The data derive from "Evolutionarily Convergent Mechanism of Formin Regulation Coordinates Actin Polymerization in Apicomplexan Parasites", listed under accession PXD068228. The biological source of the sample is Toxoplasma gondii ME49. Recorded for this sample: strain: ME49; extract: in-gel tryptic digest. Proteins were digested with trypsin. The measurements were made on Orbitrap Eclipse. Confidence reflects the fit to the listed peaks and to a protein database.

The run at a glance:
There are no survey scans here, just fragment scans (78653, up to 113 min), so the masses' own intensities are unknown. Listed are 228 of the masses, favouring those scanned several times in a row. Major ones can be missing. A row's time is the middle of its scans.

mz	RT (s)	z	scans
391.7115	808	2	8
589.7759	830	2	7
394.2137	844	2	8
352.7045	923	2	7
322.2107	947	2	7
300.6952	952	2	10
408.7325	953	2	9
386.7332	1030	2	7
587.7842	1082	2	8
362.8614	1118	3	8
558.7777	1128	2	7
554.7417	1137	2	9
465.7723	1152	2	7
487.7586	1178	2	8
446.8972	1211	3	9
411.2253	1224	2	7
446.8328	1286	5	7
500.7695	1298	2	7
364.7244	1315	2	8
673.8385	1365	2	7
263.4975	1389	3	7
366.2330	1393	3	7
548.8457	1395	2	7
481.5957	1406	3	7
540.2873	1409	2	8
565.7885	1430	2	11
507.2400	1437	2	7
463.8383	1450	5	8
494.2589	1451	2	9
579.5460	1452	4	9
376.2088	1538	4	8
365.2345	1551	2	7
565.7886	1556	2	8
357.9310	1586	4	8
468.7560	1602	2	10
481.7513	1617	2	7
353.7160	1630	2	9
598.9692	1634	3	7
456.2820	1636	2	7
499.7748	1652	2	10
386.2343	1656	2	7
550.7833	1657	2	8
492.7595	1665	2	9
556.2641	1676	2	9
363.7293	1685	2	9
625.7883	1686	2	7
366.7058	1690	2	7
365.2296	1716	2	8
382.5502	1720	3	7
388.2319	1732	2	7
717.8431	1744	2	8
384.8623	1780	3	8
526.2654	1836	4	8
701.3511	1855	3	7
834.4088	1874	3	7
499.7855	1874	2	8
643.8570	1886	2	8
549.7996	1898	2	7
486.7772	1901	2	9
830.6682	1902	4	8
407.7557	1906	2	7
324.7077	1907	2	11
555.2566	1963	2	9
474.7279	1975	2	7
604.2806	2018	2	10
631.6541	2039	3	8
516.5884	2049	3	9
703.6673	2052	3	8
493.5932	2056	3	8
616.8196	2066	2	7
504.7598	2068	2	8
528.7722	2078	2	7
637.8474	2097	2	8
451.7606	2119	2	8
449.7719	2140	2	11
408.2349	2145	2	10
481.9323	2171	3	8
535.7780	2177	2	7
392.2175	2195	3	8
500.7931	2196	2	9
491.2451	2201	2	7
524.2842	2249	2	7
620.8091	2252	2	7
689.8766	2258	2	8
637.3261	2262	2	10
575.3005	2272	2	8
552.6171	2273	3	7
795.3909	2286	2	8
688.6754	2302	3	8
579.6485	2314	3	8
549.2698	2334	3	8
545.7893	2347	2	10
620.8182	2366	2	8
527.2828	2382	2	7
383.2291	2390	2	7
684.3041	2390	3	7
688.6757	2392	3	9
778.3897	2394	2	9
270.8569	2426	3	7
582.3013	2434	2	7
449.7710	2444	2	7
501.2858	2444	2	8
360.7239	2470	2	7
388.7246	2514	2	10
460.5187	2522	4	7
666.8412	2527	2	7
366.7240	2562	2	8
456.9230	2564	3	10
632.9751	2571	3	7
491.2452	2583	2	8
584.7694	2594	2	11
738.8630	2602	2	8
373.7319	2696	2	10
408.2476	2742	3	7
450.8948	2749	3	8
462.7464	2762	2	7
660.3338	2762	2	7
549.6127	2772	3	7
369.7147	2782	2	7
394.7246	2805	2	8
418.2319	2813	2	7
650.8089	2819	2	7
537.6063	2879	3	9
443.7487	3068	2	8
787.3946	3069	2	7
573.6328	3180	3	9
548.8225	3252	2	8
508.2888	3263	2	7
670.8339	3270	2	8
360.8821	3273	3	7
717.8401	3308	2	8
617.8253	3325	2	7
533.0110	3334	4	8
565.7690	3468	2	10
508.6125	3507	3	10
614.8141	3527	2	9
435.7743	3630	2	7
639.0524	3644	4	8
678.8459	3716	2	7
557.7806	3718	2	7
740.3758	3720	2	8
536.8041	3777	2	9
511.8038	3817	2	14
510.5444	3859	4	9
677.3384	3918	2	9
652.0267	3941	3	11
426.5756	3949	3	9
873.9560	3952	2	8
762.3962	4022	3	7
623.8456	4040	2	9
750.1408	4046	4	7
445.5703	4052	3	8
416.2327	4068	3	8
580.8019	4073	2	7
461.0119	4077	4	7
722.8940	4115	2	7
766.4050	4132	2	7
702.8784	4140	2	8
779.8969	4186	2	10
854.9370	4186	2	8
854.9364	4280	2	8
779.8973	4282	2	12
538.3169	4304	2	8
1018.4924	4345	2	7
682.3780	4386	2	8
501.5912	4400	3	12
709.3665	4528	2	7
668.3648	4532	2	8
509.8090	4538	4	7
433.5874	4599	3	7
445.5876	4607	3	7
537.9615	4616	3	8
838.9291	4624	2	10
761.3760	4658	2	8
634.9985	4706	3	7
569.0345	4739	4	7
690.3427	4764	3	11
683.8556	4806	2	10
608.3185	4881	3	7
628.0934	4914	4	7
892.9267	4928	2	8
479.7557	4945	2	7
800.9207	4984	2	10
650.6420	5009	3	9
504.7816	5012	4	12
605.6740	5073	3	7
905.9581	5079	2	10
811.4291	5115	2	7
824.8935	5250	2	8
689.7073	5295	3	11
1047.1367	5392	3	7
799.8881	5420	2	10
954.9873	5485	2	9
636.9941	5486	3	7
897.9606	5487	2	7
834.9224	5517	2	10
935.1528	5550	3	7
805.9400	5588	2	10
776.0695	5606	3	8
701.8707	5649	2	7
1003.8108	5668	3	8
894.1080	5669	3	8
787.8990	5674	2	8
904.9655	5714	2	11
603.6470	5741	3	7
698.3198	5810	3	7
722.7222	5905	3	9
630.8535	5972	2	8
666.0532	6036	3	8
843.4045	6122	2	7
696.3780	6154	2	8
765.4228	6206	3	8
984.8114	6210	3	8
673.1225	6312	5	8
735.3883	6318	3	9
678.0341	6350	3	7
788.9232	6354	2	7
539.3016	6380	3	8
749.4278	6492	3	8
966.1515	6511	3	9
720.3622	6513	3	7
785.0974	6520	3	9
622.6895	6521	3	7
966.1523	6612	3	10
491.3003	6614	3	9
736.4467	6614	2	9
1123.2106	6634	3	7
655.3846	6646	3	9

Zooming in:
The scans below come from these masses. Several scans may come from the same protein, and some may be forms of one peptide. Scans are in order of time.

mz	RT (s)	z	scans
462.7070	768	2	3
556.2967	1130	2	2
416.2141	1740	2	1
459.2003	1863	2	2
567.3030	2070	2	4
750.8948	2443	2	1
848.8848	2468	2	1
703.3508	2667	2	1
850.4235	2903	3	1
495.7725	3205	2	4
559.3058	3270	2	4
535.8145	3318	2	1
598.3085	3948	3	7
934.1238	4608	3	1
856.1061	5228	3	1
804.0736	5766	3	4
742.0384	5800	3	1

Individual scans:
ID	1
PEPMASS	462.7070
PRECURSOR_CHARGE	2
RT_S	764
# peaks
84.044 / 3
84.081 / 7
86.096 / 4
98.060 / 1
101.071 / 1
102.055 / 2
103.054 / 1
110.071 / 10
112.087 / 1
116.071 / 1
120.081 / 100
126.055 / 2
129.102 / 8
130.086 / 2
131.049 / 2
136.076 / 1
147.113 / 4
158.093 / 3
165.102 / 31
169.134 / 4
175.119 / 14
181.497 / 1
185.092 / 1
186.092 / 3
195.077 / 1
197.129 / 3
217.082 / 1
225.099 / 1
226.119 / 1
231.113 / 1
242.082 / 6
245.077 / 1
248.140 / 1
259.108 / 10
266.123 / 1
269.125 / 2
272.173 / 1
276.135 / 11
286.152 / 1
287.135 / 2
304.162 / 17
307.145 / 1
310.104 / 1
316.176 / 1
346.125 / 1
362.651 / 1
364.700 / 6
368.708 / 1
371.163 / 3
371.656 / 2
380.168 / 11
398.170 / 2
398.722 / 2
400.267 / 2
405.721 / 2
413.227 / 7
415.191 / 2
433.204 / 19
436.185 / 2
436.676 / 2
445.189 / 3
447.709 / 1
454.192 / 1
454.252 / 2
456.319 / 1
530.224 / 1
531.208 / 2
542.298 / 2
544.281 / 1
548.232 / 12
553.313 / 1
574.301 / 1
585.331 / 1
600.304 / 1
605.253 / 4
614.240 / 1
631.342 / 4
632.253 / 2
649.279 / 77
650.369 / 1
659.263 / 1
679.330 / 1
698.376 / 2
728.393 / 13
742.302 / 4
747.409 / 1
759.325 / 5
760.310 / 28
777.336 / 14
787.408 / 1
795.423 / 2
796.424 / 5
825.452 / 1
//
Best hit: FQTDEER
Reliability: 0.99
Alternatives: n/a
From: Acyltransferase domain-containing protein (TGME49_223910, A0A125YL01)
Fragment annotation:
120.081: immonium F
649.279: y5+
760.310: y6-NH3+
433.204: y3+
304.162: y2+
175.119: y1+
777.336: y6+
548.232: y4+
276.135: b2+
380.168: y6-H2O++
259.108: b2-NH3+
759.325: y6-H2O+
158.093: y1-NH3+
84.044: immonium E-H2O
415.191: y3-H2O+
287.135: y2-NH3+
632.253: y5-NH3+
531.208: y4-NH3+
102.055: immonium E
101.071: immonium Q
248.140: a2+
346.125: internal-TDE
286.152: y2-H2O+
530.224: y4-H2O+
217.082: internal-TD
454.192: p-NH3++
112.087: immonium R-NH3
245.077: internal-DE

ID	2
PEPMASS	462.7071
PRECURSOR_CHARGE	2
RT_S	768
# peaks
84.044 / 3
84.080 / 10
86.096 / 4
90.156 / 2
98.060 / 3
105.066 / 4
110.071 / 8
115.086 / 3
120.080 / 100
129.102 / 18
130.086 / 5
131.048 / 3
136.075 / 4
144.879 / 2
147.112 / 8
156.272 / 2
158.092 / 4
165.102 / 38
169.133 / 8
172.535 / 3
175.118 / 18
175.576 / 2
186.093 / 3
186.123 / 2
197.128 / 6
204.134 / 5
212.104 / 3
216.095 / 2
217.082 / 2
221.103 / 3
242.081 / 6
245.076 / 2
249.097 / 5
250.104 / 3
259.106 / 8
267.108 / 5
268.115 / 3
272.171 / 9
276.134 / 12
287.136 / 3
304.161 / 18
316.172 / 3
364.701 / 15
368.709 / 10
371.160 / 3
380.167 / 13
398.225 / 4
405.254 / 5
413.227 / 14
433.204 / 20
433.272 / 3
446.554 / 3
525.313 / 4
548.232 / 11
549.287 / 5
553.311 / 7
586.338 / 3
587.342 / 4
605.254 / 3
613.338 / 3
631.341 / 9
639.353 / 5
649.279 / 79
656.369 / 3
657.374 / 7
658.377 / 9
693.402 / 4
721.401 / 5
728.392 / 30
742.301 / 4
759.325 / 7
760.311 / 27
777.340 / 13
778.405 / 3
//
Same precursor as scan 1 and at about the same time. Shared peaks include that scan's b2+, y1+, y2+, y3+, y4+, y5+ and y6+.
Best hit: FQTDEER
Reliability: 0.99
Alternatives: n/a
From: Acyltransferase domain-containing protein (TGME49_223910, A0A125YL01)
Fragment annotation:
120.080: immonium F
649.279: y5+
760.311: y6-NH3+
433.204: y3+
175.118: y1+
304.161: y2+
380.167: y6-H2O++
777.340: y6+
276.134: b2+
548.232: y4+
259.106: b2-NH3+
759.325: y6-H2O+
158.092: y1-NH3+
287.136: y2-NH3+
84.044: immonium E-H2O
245.076: internal-DE
217.082: internal-TD

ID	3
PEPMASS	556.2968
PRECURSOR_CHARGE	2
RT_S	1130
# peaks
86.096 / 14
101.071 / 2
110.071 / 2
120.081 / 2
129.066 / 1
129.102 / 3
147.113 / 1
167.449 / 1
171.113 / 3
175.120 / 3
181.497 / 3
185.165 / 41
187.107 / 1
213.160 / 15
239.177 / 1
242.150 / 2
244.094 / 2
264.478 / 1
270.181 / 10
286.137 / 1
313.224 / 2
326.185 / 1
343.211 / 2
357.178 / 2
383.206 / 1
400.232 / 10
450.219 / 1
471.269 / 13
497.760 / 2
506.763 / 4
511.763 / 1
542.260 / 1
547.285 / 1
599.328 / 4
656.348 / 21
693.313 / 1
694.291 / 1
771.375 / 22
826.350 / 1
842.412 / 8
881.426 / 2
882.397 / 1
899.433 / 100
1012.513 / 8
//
Best hit: VLGADGQAGPAR
Reliability: 0.99
Alternatives: n/a
From: Acyltransferase domain-containing protein (TGME49_223910, A0A125YL01)
Fragment annotation:
899.433: y10+
185.165: a2+
771.375: y8+
656.348: y7+
213.160: b2+
86.096: immonium L/I
471.269: y5+
270.181: b3+
400.232: y4+
1012.513: y11+
842.412: y9+
599.328: y6+
506.763: y11++
175.120: y1+
171.113: internal-LG
357.178: internal-LGAD
343.211: y3+
881.426: y10-H2O+
101.071: immonium Q
497.760: y11-H2O++
242.150: internal-LGA
244.094: internal-GAD
547.285: p-H2O++
383.206: y4-NH3+
326.185: y3-NH3+
129.066: internal-GA
450.219: y10++

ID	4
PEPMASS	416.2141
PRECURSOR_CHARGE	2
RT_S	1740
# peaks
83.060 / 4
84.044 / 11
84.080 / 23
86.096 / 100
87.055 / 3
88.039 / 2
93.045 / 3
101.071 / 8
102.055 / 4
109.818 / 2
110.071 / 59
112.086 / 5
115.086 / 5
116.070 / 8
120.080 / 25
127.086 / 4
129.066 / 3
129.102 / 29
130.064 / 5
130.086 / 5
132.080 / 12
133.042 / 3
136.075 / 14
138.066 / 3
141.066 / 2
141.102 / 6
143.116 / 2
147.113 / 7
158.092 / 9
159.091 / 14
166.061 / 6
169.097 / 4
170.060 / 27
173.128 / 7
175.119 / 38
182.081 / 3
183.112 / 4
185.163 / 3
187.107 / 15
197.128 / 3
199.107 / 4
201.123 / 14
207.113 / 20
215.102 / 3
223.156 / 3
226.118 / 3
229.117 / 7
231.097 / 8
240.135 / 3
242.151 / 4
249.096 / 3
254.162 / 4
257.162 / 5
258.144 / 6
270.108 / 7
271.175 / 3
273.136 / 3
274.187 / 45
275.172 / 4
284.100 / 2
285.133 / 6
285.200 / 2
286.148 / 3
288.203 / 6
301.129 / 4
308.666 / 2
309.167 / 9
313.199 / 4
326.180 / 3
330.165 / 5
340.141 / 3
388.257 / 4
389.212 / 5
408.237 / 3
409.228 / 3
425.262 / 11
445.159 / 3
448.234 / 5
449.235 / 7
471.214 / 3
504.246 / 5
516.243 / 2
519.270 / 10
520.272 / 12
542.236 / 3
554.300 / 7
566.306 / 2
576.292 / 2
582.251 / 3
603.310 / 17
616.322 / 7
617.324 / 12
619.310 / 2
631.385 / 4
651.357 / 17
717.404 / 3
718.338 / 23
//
Best hit: IDVDDVR
Reliability: 0.99
Alternatives: n/a
From: Transmembrane protein (TGME49_268780, S8F0W9)
Fragment annotation:
86.096: immonium L/I
274.187: y2+
175.119: y1+
718.338: y6+
603.310: y5+
201.123: a2+
158.092: y1-NH3+
229.117: b2+
389.212: y3+
257.162: y2-NH3+
112.086: immonium R-NH3
504.246: y4+
445.159: internal-DVDD
88.039: immonium D

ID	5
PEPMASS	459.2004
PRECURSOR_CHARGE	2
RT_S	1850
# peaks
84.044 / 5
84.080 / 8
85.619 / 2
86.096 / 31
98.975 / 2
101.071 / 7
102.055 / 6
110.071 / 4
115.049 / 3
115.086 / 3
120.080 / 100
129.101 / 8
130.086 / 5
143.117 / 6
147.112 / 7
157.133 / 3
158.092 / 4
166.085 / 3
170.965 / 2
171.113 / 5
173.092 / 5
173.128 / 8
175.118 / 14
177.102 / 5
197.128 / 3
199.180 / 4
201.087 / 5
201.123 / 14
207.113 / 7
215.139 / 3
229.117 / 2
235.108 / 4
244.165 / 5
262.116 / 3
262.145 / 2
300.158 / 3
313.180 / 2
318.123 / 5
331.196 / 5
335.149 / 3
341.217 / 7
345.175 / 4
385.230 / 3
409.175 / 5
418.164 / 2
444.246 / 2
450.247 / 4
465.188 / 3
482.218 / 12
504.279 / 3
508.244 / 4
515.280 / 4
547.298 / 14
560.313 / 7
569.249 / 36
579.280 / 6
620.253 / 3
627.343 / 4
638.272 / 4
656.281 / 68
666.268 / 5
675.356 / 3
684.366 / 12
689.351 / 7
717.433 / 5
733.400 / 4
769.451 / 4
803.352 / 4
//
Best hit: GGFSSFC(cam)R
Reliability: 0.99
Alternatives: n/a
From: Acyltransferase domain-containing protein (TGME49_223910, A0A125YL01)
Fragment annotation:
120.080: immonium F
656.281: y5+
569.249: y4+
175.118: y1+
482.218: y3+
207.113: internal-FS-CO
318.123: y2-NH3+
803.352: y6+
158.092: y1-NH3+
235.108: internal-FS
638.272: y5-H2O+
335.149: y2+
262.116: b3+
465.188: y3-NH3+
115.049: b2+

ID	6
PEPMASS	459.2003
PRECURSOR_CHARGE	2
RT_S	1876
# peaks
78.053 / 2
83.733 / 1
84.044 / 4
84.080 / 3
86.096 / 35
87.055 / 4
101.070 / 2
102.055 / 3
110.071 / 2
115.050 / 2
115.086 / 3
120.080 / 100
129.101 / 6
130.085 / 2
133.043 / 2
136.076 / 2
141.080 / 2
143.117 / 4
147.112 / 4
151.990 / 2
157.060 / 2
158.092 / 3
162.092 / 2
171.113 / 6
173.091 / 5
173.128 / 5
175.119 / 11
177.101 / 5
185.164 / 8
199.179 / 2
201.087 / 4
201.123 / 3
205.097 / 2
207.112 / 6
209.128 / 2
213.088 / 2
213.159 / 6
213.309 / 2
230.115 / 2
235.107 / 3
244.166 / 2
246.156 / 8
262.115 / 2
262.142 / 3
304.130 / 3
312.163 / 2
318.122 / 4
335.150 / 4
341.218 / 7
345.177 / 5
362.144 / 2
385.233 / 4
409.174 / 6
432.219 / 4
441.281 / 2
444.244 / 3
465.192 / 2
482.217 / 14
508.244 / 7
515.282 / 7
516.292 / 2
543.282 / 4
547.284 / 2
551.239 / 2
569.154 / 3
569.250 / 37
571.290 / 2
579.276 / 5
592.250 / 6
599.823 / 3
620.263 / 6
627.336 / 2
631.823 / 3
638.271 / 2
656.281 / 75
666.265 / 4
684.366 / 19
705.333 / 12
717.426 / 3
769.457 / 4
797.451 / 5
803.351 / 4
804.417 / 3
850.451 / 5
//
Same precursor as scan 5 and at about the same time. The peaks in common include scan 5's b2+, b3+, y1+, y2+, y3+, y4+, y5+ and y6+.
Best hit: GGFSSFC(cam)R
Reliability: 0.99
Alternatives: n/a
From: Acyltransferase domain-containing protein (TGME49_223910, A0A125YL01)
Fragment annotation:
120.080: immonium F
656.281: y5+
569.250: y4+
482.217: y3+
175.119: y1+
207.112: internal-FS-CO
177.101: internal-GF-CO
318.122: y2-NH3+
335.150: y2+
803.351: y6+
87.055: a2+
235.107: internal-FS
158.092: y1-NH3+
133.043: immonium C(cam)
638.271: y5-H2O+
262.115: b3+
465.192: y3-NH3+
205.097: internal-GF
115.050: b2+
551.239: y4-H2O+

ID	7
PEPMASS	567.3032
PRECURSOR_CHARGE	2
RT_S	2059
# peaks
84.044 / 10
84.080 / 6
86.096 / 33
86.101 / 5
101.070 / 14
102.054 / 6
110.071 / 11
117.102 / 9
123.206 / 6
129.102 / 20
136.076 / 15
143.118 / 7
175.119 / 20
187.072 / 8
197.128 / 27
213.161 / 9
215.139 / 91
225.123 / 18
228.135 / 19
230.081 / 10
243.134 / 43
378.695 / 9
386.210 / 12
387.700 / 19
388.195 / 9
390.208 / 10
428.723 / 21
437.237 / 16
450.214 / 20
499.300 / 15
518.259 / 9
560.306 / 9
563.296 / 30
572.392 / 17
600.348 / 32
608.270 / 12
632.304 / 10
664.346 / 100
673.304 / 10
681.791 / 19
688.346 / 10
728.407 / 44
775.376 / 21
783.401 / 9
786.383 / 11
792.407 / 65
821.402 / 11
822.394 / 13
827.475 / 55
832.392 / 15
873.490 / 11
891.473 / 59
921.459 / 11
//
Best hit: EIVQTLM(ox)QR
Reliability: 0.99
Alternatives: n/a
From: Acyltransferase domain-containing protein (TGME49_223910, A0A125YL01)
Fragment annotation:
664.346: y5+
215.139: a2+
792.407: y6+
891.473: y7+
827.475: y7-CH4SO+
728.407: y6-CH4SO+
243.134: b2+
86.096: immonium L/I
600.348: y5-CH4SO+
563.296: y4+
775.376: y6-NH3+
175.119: y1+
450.214: y3+
228.135: internal-VQ
387.700: y6-H2O++
225.123: b2-H2O+
437.237: y7-H2O++
499.300: y4-CH4SO+
101.070: immonium Q
84.044: immonium E-H2O
388.195: y6-NH3++
213.161: internal-IV
102.054: a1+

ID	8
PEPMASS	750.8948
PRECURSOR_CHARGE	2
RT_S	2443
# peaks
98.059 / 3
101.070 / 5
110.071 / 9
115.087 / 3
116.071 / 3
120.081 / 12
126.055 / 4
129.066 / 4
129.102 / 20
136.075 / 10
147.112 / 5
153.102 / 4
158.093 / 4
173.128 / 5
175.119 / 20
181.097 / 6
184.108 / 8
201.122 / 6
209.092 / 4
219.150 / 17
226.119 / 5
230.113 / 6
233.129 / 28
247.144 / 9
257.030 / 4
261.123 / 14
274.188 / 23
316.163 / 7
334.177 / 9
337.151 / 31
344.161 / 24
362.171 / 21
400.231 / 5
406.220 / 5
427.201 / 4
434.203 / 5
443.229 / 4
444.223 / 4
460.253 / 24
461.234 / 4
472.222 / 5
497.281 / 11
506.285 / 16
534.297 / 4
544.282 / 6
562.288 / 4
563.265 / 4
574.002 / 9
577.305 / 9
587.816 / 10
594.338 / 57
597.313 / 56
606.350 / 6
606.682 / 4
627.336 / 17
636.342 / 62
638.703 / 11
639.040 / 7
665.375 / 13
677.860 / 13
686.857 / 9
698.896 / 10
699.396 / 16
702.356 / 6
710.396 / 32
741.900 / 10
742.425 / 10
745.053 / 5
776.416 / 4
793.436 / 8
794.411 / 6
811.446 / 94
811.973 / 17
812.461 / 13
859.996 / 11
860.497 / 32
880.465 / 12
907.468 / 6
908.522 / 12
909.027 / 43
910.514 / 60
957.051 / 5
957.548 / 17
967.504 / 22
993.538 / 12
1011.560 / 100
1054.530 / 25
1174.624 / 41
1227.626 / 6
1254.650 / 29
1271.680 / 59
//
Best hit: FVSLSSSQAPPPQR
Reliability: 0.99
Alternatives: n/a
From: Transmembrane protein (TGME49_268780, S8F0W9)
Fragment annotation:
594.338: y5+
1254.650: y12+
1054.530: y10+
967.504: y9+
175.119: y1+
219.150: a2+
665.375: y6+
120.081: immonium F
880.465: y8+
497.281: y4+
741.900: p-H2O++
247.144: b2+
334.177: b3+
577.305: y5-NH3+
793.436: y7+
316.163: b3-H2O+
907.468: b9+
400.231: y3+
101.070: immonium Q
776.416: y7-NH3+
534.297: b5+
158.093: y1-NH3+

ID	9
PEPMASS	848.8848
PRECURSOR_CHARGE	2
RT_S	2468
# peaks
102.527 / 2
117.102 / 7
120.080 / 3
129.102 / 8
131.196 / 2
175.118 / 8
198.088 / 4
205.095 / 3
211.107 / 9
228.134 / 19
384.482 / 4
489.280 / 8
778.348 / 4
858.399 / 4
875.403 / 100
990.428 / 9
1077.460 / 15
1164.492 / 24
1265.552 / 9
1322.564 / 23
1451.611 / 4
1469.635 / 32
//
Best hit: VQFGTSSDPC(cam)EAATAR
Reliability: 0.99
Alternatives: n/a
From: Transmembrane protein (TGME49_268780, S8F0W9)
Fragment annotation:
875.403: y8+
1469.635: y14+
1164.492: y11+
1322.564: y13+
228.134: b2+
1077.460: y10+
211.107: b2-NH3+
990.428: y9+
1265.552: y12+
489.280: y5+
175.118: y1+
1451.611: b14+
778.348: y7+
120.080: immonium F
205.095: internal-FG

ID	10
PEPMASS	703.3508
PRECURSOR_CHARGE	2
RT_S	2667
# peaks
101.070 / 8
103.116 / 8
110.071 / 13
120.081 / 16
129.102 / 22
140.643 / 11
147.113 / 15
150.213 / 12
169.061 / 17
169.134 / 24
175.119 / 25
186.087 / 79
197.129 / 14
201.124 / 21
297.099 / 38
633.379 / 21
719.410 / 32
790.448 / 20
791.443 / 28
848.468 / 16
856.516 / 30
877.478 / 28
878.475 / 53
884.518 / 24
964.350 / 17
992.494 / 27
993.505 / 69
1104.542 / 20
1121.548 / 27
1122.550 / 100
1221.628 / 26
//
Best hit: ANVEDSASGSLSLR
Reliability: 0.99
Alternatives: n/a
From: Acyltransferase domain-containing protein (TGME49_223910, A0A125YL01)
Fragment annotation:
186.087: b2+
719.410: y7+
877.478: y9+
992.494: y10+
1121.548: y11+
175.119: y1+
790.448: y8+
169.061: b2-NH3+

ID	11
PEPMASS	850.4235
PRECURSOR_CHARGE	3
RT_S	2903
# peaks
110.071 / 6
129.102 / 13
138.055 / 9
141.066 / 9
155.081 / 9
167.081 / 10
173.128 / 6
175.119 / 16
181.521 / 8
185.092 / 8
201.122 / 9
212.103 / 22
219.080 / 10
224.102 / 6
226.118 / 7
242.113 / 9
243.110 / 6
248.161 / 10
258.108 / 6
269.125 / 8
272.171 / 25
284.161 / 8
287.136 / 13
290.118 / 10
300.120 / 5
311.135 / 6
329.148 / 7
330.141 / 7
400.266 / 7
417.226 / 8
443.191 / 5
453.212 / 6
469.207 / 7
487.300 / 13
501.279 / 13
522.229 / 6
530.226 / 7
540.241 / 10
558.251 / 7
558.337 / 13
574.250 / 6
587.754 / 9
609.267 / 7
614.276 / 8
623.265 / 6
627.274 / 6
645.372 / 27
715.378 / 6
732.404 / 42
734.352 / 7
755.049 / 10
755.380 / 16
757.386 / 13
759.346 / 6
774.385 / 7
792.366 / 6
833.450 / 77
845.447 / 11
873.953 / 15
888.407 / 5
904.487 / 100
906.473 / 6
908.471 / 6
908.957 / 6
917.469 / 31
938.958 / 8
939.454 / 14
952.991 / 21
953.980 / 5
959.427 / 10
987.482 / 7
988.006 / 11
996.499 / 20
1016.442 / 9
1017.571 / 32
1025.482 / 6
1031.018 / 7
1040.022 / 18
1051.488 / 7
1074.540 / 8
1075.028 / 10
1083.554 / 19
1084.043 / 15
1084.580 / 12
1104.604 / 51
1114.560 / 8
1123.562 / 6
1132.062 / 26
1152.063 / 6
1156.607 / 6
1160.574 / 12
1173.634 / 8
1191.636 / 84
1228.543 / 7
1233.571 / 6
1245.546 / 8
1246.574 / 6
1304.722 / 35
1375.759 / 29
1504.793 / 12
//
Best hit: GTAGPSSSASGGQEALSSLATSSASKPR
Reliability: 0.99
Alternatives: n/a
From: Transmembrane protein (TGME49_268780, S8F0W9)
Fragment annotation:
904.487: y9+
1191.636: y12+
833.450: y8+
1104.604: y11+
732.404: y7+
1304.722: y13+
1017.571: y10+
917.469: y19++
1375.759: y14+
645.372: y6+
1132.062: y24++
272.171: y2+
212.103: b3-H2O+
952.991: y20++
996.499: y21++
1040.022: y22++
175.119: y1+
873.953: y18++
558.337: y5+
487.300: y4+
287.136: b4+
1504.793: y15+
1160.574: y25++
845.447: y17++
540.241: b7-H2O+
1075.028: y23-NH3++
167.081: internal-PS-H2O
242.113: internal-GPS
201.122: internal-LS
155.081: internal-GP
141.066: b2-H2O+
185.092: internal-PS
1074.540: y23-H2O++
269.125: b4-H2O+
1173.634: y12-H2O+
417.226: y8++
1245.546: b15+
226.118: internal-AGP
330.141: internal-SGGQ
329.148: internal-QEA
558.251: b7+
400.266: y3+
1031.018: y22-H2O++
627.274: b8-H2O+
1123.562: y24-NH3++
243.110: internal-GGQ
224.102: internal-GPS-H2O
453.212: b6-H2O+
715.378: y7-NH3+
908.471: y19-H2O++
258.108: internal-QE
908.957: y19-NH3++
173.128: internal-LS-CO
311.135: internal-QEA-H2O
1152.063: y25-NH3++

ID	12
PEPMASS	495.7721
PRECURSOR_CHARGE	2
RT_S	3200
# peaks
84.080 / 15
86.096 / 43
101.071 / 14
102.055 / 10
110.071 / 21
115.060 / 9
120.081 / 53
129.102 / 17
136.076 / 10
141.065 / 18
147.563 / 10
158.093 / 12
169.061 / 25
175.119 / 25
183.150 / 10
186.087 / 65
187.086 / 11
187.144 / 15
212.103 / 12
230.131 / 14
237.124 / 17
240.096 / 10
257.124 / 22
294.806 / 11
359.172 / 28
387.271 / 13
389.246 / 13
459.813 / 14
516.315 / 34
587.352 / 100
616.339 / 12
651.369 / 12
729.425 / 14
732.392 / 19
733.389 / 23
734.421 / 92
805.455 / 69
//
Best hit: ANAFAEIVR
Reliability: 0.99
Alternatives: n/a
From: Acyltransferase domain-containing protein (TGME49_223910, A0A125YL01)
Fragment annotation:
587.352: y5+
734.421: y6+
805.455: y7+
186.087: b2+
120.081: immonium F
86.096: immonium L/I
516.315: y4+
169.061: b2-NH3+
175.119: y1+
257.124: b3+
387.271: y3+
158.093: a2+
102.055: immonium E
240.096: b3-NH3+

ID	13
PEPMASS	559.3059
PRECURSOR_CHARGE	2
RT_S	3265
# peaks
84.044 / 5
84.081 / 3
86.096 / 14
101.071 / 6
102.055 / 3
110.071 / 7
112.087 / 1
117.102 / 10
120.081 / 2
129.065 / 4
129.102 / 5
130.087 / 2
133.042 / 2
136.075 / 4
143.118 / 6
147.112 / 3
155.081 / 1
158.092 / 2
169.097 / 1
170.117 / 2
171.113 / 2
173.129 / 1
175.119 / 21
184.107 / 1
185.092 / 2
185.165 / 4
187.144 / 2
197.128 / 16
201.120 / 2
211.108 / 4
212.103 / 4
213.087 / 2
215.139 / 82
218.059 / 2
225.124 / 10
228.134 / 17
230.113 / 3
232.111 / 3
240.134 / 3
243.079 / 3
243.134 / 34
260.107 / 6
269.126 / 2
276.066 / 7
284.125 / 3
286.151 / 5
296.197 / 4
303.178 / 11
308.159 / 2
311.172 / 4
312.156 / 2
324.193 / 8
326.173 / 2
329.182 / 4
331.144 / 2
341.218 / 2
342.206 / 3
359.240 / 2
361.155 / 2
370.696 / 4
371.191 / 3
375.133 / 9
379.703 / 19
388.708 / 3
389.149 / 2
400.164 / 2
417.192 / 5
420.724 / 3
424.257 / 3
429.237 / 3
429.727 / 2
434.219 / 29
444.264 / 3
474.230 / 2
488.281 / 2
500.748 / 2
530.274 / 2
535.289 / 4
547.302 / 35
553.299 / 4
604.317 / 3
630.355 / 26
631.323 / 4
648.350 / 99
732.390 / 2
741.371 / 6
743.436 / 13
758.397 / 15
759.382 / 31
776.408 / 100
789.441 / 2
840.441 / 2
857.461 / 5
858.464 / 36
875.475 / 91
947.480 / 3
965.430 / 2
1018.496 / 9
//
Relative to scan 7, the neutral mass is about 15.99 Da lighter. The peaks in common include scan 7's b2+ and y1+. Moved by the same mass: scan 7's y3+ to 434.219, y4+ to 547.302, y5+ to 648.350, y6+ to 776.408, y7+ to 875.475.
Best hit: EIVQTLMQR
Reliability: 0.99
Alternatives: n/a
From: Acyltransferase domain-containing protein (TGME49_223910, A0A125YL01)
Fragment annotation:
776.408: y6+
648.350: y5+
875.475: y7+
215.139: a2+
547.302: y4+
243.134: b2+
759.382: y6-NH3+
434.219: y3+
175.119: y1+
379.703: y6-H2O++
228.134: internal-VQ
758.397: y6-H2O+
86.096: immonium L/I
303.178: y2+
225.124: b2-H2O+
324.193: b3-H2O+
260.107: internal-MQ
101.071: immonium Q
286.151: y2-NH3+
417.192: y3-NH3+
857.461: y7-H2O+
84.044: immonium E-H2O
631.323: y5-NH3+
329.182: internal-VQT
311.172: internal-VQT-H2O
553.299: b5-H2O+
212.103: internal-QT-H2O
429.237: y7-H2O++
342.206: b3+
388.708: y6++
230.113: internal-QT
232.111: internal-MQ-CO
102.055: a1+
530.274: y4-NH3+
341.218: internal-IVQ
158.092: y1-NH3+
429.727: y7-NH3++
112.087: immonium R-NH3

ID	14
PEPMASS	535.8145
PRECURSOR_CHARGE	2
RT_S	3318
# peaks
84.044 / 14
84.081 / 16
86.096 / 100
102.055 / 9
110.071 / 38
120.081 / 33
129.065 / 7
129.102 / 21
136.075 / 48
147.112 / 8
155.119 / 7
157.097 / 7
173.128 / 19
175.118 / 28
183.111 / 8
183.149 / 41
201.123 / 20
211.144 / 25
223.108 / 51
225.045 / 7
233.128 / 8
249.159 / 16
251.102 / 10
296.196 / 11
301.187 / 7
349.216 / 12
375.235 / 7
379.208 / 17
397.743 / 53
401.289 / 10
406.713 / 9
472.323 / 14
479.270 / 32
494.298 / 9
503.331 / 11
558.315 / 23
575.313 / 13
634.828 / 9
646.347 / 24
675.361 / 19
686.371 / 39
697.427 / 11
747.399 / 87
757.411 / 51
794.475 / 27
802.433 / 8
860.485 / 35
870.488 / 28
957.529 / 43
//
Best hit: LPITASLEAR
Reliability: 0.99
Alternatives: n/a
From: Transmembrane protein (TGME49_268780, S8F0W9)
Fragment annotation:
86.096: immonium L/I
747.399: y7+
957.529: y9+
183.149: a2+
860.485: y8+
479.270: y9++
175.118: y1+
211.144: b2+
646.347: y6+
84.044: immonium E-H2O
575.313: y5+
102.055: immonium E

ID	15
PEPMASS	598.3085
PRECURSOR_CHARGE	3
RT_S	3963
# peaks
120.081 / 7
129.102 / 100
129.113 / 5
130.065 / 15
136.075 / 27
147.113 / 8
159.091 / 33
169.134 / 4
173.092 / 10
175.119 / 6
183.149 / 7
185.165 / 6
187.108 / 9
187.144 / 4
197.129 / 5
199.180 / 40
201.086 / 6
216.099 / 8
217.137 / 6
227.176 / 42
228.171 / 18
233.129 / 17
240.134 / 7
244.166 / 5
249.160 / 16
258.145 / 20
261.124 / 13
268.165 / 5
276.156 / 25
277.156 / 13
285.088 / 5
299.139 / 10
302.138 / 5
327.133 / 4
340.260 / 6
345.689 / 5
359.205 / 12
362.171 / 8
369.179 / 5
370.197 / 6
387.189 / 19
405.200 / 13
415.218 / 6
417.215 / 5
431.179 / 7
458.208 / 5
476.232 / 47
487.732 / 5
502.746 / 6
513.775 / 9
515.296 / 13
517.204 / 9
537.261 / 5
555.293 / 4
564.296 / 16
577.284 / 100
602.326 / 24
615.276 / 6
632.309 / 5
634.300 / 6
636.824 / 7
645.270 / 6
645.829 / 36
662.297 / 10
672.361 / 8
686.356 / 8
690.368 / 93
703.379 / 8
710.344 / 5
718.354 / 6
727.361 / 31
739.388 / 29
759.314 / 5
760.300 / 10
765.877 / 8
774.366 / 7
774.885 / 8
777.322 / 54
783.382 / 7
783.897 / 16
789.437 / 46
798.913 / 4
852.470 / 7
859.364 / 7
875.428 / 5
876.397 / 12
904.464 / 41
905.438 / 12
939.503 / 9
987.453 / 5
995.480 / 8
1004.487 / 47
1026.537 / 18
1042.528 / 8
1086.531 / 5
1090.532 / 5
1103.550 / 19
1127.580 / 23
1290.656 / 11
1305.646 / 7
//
Best hit: VKPYTNWDVLTAEEK
Reliability: 0.99
Alternatives: n/a
From: Acyltransferase domain-containing protein (TGME49_223910, A0A125YL01)
Fragment annotation:
129.102: y1-H2O+
577.284: y5+
690.368: y6+
777.322: internal-PYTNWD
1004.487: b8+
476.232: y4+
789.437: y7+
904.464: y8+
159.091: immonium W
136.075: immonium Y
276.156: y2+
258.145: y2-H2O+
1103.550: b9+
387.189: y3-H2O+
228.171: b2+
233.129: internal-PY-CO
261.124: internal-PY
405.200: y3+
662.297: internal-PYTNW
173.092: internal-TA
517.204: internal-TNWD
216.099: internal-TN
147.113: y1+
672.361: y6-H2O+
686.356: b6-NH3+
703.379: b6+
362.171: internal-PYT
431.179: internal-TAEE
1305.646: y11+
774.366: y13-H2O++
783.382: y13++
415.218: internal-LTAE
201.086: internal-AE
502.746: b8++
1086.531: b9-NH3+
987.453: b8-NH3+
537.261: y9-NH3++
345.689: y6++

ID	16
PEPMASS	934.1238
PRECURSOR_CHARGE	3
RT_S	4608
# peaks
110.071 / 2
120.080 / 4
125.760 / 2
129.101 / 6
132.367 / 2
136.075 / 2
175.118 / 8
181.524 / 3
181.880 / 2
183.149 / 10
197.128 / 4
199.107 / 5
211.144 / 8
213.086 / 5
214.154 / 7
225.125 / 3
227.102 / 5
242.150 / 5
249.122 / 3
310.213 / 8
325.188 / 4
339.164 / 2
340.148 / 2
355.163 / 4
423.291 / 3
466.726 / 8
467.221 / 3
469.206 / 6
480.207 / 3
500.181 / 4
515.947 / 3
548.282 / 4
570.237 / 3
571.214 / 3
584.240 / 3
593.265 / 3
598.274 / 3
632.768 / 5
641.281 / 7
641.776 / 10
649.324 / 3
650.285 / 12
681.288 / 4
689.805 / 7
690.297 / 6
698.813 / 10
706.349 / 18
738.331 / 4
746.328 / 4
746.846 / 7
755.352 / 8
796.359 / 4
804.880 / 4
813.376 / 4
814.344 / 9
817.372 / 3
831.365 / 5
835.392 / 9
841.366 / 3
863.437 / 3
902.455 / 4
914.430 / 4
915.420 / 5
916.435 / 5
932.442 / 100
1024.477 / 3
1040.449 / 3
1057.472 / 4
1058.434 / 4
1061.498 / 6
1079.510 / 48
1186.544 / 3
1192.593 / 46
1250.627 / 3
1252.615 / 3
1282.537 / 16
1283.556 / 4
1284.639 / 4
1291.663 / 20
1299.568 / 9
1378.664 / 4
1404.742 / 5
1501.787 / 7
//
Best hit: QLDC(cam)AKDPEQNPLVIFPEGTTTNGR
Reliability: 0.99
Alternatives: n/a
From: Acyltransferase domain-containing protein (TGME49_223910, A0A125YL01)
Fragment annotation:
932.442: y9+
1079.510: y10+
1192.593: y11+
1291.663: y12+
706.349: y7+
1282.537: b11-NH3+
650.285: b11++
641.776: b11-NH3++
698.813: b12++
183.149: internal-PL-CO
814.344: b7-NH3+
835.392: y8+
1299.568: b11+
466.726: y9++
310.213: internal-PLV
211.144: internal-PL
175.118: y1+
755.352: b13++
689.805: b12-H2O++
746.846: b13-NH3++
1501.787: y14+
214.154: a2+
641.281: b11-H2O++
690.297: b12-NH3++
1061.498: y10-H2O+
469.206: internal-PEQN
227.102: internal-PE
242.150: b2+
831.365: b7+
915.420: y9-NH3+
199.107: internal-PE-CO
213.086: internal-DP
1404.742: y13+
804.880: b14++
796.359: b14-NH3++
120.080: immonium F
1057.472: b9+
325.188: internal-NPL
500.181: b4-NH3+
355.163: internal-PEQ
548.282: y5+
914.430: y9-H2O+
817.372: y8-H2O+
1040.449: b9-NH3+
863.437: y16-H2O++
225.125: b2-NH3+
593.265: b10++
570.237: b5-H2O+
649.324: y6+
571.214: b5-NH3+
340.148: b3-NH3+
339.164: b3-H2O+

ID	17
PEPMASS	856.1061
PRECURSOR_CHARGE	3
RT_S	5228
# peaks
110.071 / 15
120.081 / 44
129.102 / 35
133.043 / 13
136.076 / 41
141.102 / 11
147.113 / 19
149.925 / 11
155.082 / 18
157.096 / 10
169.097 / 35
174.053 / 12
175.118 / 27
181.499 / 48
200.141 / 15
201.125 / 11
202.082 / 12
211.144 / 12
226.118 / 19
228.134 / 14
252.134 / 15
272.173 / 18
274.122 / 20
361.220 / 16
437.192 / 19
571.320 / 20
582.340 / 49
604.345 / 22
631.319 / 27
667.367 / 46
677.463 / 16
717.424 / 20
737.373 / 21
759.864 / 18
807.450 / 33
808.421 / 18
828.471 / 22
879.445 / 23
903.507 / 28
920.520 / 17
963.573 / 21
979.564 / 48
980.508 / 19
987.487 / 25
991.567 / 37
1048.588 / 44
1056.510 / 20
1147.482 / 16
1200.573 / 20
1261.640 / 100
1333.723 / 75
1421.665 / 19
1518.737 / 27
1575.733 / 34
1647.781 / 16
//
Best hit: RNPLTPQIAGPC(cam)PTC(cam)WLGSVSVR
Reliability: 0.99
Alternatives: n/a
From: Acyltransferase domain-containing protein (TGME49_223910, A0A125YL01)
Fragment annotation:
1261.640: y11+
582.340: b5+
1048.588: b10+
991.567: b9+
1575.733: y14+
807.450: b7+
903.507: y8+
1518.737: y13+
175.118: y1+
631.319: y11++
604.345: y6+
963.573: a9+
717.424: y7+
226.118: internal-AGP
1421.665: y12+
759.864: y13++
920.520: b8+
361.220: y3+
133.043: immonium C(cam)

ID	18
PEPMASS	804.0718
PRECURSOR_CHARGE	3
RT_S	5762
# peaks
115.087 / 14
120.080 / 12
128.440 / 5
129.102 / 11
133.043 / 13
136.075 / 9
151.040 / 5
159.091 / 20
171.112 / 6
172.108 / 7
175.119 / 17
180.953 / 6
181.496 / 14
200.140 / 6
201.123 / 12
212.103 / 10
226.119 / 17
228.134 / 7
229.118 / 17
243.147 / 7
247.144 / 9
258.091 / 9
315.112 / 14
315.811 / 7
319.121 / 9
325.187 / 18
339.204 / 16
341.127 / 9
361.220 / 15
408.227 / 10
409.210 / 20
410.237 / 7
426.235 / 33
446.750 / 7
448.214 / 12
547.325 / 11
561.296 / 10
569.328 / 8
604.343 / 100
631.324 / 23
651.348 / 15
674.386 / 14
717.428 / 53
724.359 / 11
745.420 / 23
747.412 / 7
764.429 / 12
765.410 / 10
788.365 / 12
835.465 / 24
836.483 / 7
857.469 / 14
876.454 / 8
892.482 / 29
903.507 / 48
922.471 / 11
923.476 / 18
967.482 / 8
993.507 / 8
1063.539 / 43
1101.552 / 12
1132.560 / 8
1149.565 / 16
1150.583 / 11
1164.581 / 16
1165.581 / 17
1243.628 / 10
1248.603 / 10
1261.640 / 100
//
Against scan 17, the neutral mass is about 156.10 Da lighter. Shared peaks include that scan's y1+, y3+, y6+, y7+, y8+, y11+ and y11++. Moved by the same mass: scan 17's b5+ to 426.235 (b4+ here), b7+ to 651.348 (b6+ here), b8+ to 764.429 (b7+ here), b9+ to 835.465 (b8+ here), b10+ to 892.482 (b9+ here).
Best hit: NPLTPQIAGPC(cam)PTC(cam)WLGSVSVR
Reliability: 0.99
Alternatives: n/a
From: Acyltransferase domain-containing protein (TGME49_223910, A0A125YL01)
Fragment annotation:
1261.640: y11+
604.343: y6+
717.428: y7+
903.507: y8+
1063.539: y9+
426.235: b4+
892.482: b9+
835.465: b8+
631.324: y11++
159.091: immonium W
409.210: b4-NH3+
325.187: b3+
226.119: internal-PQ
1165.581: y10+ iso1
175.119: y1+
339.204: internal-PQI
1149.565: b11+
1164.581: y10+
361.220: y3+
651.348: b6+
315.112: internal-GPC(cam)
133.043: immonium C(cam)
764.429: b7+
788.365: y14++
547.325: y5+
212.103: b2+
1243.628: y11-H2O+
408.227: b4-H2O+
258.091: internal-PC(cam)
1132.560: b11-NH3+
172.108: y3-H2O++
747.412: b7-NH3+
171.112: internal-LG

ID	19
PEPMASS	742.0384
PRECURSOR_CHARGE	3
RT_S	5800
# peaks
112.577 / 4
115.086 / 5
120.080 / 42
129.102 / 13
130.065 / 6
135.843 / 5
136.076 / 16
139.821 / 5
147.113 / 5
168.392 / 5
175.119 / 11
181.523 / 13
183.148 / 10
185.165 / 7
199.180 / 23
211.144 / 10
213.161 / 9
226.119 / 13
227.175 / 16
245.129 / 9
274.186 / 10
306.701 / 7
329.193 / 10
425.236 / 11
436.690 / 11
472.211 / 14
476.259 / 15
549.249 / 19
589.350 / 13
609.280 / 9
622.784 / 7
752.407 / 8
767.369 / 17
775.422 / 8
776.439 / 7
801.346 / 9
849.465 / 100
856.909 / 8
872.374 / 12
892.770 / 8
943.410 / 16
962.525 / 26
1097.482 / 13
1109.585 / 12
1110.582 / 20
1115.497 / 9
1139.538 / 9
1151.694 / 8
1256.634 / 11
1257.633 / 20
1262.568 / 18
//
Best hit: SREPDSEAAATFLPYLFPGR
Reliability: 0.99
Alternatives: n/a
From: Transmembrane protein (TGME49_268780, S8F0W9)
Fragment annotation:
849.465: y7+
120.080: immonium F
549.249: b11-H2O++
1262.568: b12+
943.410: b9+
136.076: immonium Y
476.259: y4+
472.211: b9++
1097.482: b11-H2O+
589.350: y5+
872.374: b8+
425.236: y7++
436.690: b8++
175.119: y1+
329.193: y3+
211.144: internal-LP
183.148: internal-LP-CO
801.346: b7+
1115.497: b11+
245.129: internal-FP
752.407: y6+
622.784: b12-H2O++

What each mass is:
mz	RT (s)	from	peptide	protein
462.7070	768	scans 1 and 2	FQTDEER	Acyltransferase domain-containing protein (A0A125YL01)
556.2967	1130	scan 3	VLGADGQAGPAR	Acyltransferase domain-containing protein (A0A125YL01)
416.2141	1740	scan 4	IDVDDVR	Transmembrane protein (S8F0W9)
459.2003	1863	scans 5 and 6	GGFSSFC(cam)R	Acyltransferase domain-containing protein (A0A125YL01)
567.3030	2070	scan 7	EIVQTLM(ox)QR	Acyltransferase domain-containing protein (A0A125YL01)
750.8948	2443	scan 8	FVSLSSSQAPPPQR	Transmembrane protein (S8F0W9)
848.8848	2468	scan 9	VQFGTSSDPC(cam)EAATAR	Transmembrane protein (S8F0W9)
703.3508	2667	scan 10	ANVEDSASGSLSLR	Acyltransferase domain-containing protein (A0A125YL01)
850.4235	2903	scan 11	GTAGPSSSASGGQEALSSLATSSASKPR	Transmembrane protein (S8F0W9)
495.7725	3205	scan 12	ANAFAEIVR	Acyltransferase domain-containing protein (A0A125YL01)
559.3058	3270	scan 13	EIVQTLMQR	Acyltransferase domain-containing protein (A0A125YL01)
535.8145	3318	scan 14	LPITASLEAR	Transmembrane protein (S8F0W9)
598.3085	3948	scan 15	VKPYTNWDVLTAEEK	Acyltransferase domain-containing protein (A0A125YL01)
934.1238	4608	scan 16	QLDC(cam)AKDPEQNPLVIFPEGTTTNGR	Acyltransferase domain-containing protein (A0A125YL01)
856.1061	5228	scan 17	RNPLTPQIAGPC(cam)PTC(cam)WLGSVSVR	Acyltransferase domain-containing protein (A0A125YL01)
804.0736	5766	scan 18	NPLTPQIAGPC(cam)PTC(cam)WLGSVSVR	Acyltransferase domain-containing protein (A0A125YL01)
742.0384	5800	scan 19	SREPDSEAAATFLPYLFPGR	Transmembrane protein (S8F0W9)

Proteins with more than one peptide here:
- Scans 1, 2, 3, 5, 6, 7, 10, 12, 13, 15, 16, 17 and 18: 10 peptides of Acyltransferase domain-containing protein (TGME49_223910, A0A125YL01). These scans cover residues 2-15, 40-54, 105-116, 230-254, 262-269, 323-338, 348-370 and 372-380 of its 388 residues.
- Scans 4, 8, 9, 11, 14 and 19: 6 peptides of Transmembrane protein (TGME49_268780, S8F0W9). These scans cover residues 201-207, 1813-1832, 2032-2045, 3273-3282, 4333-4360 and 4689-4704 of its 7354 residues.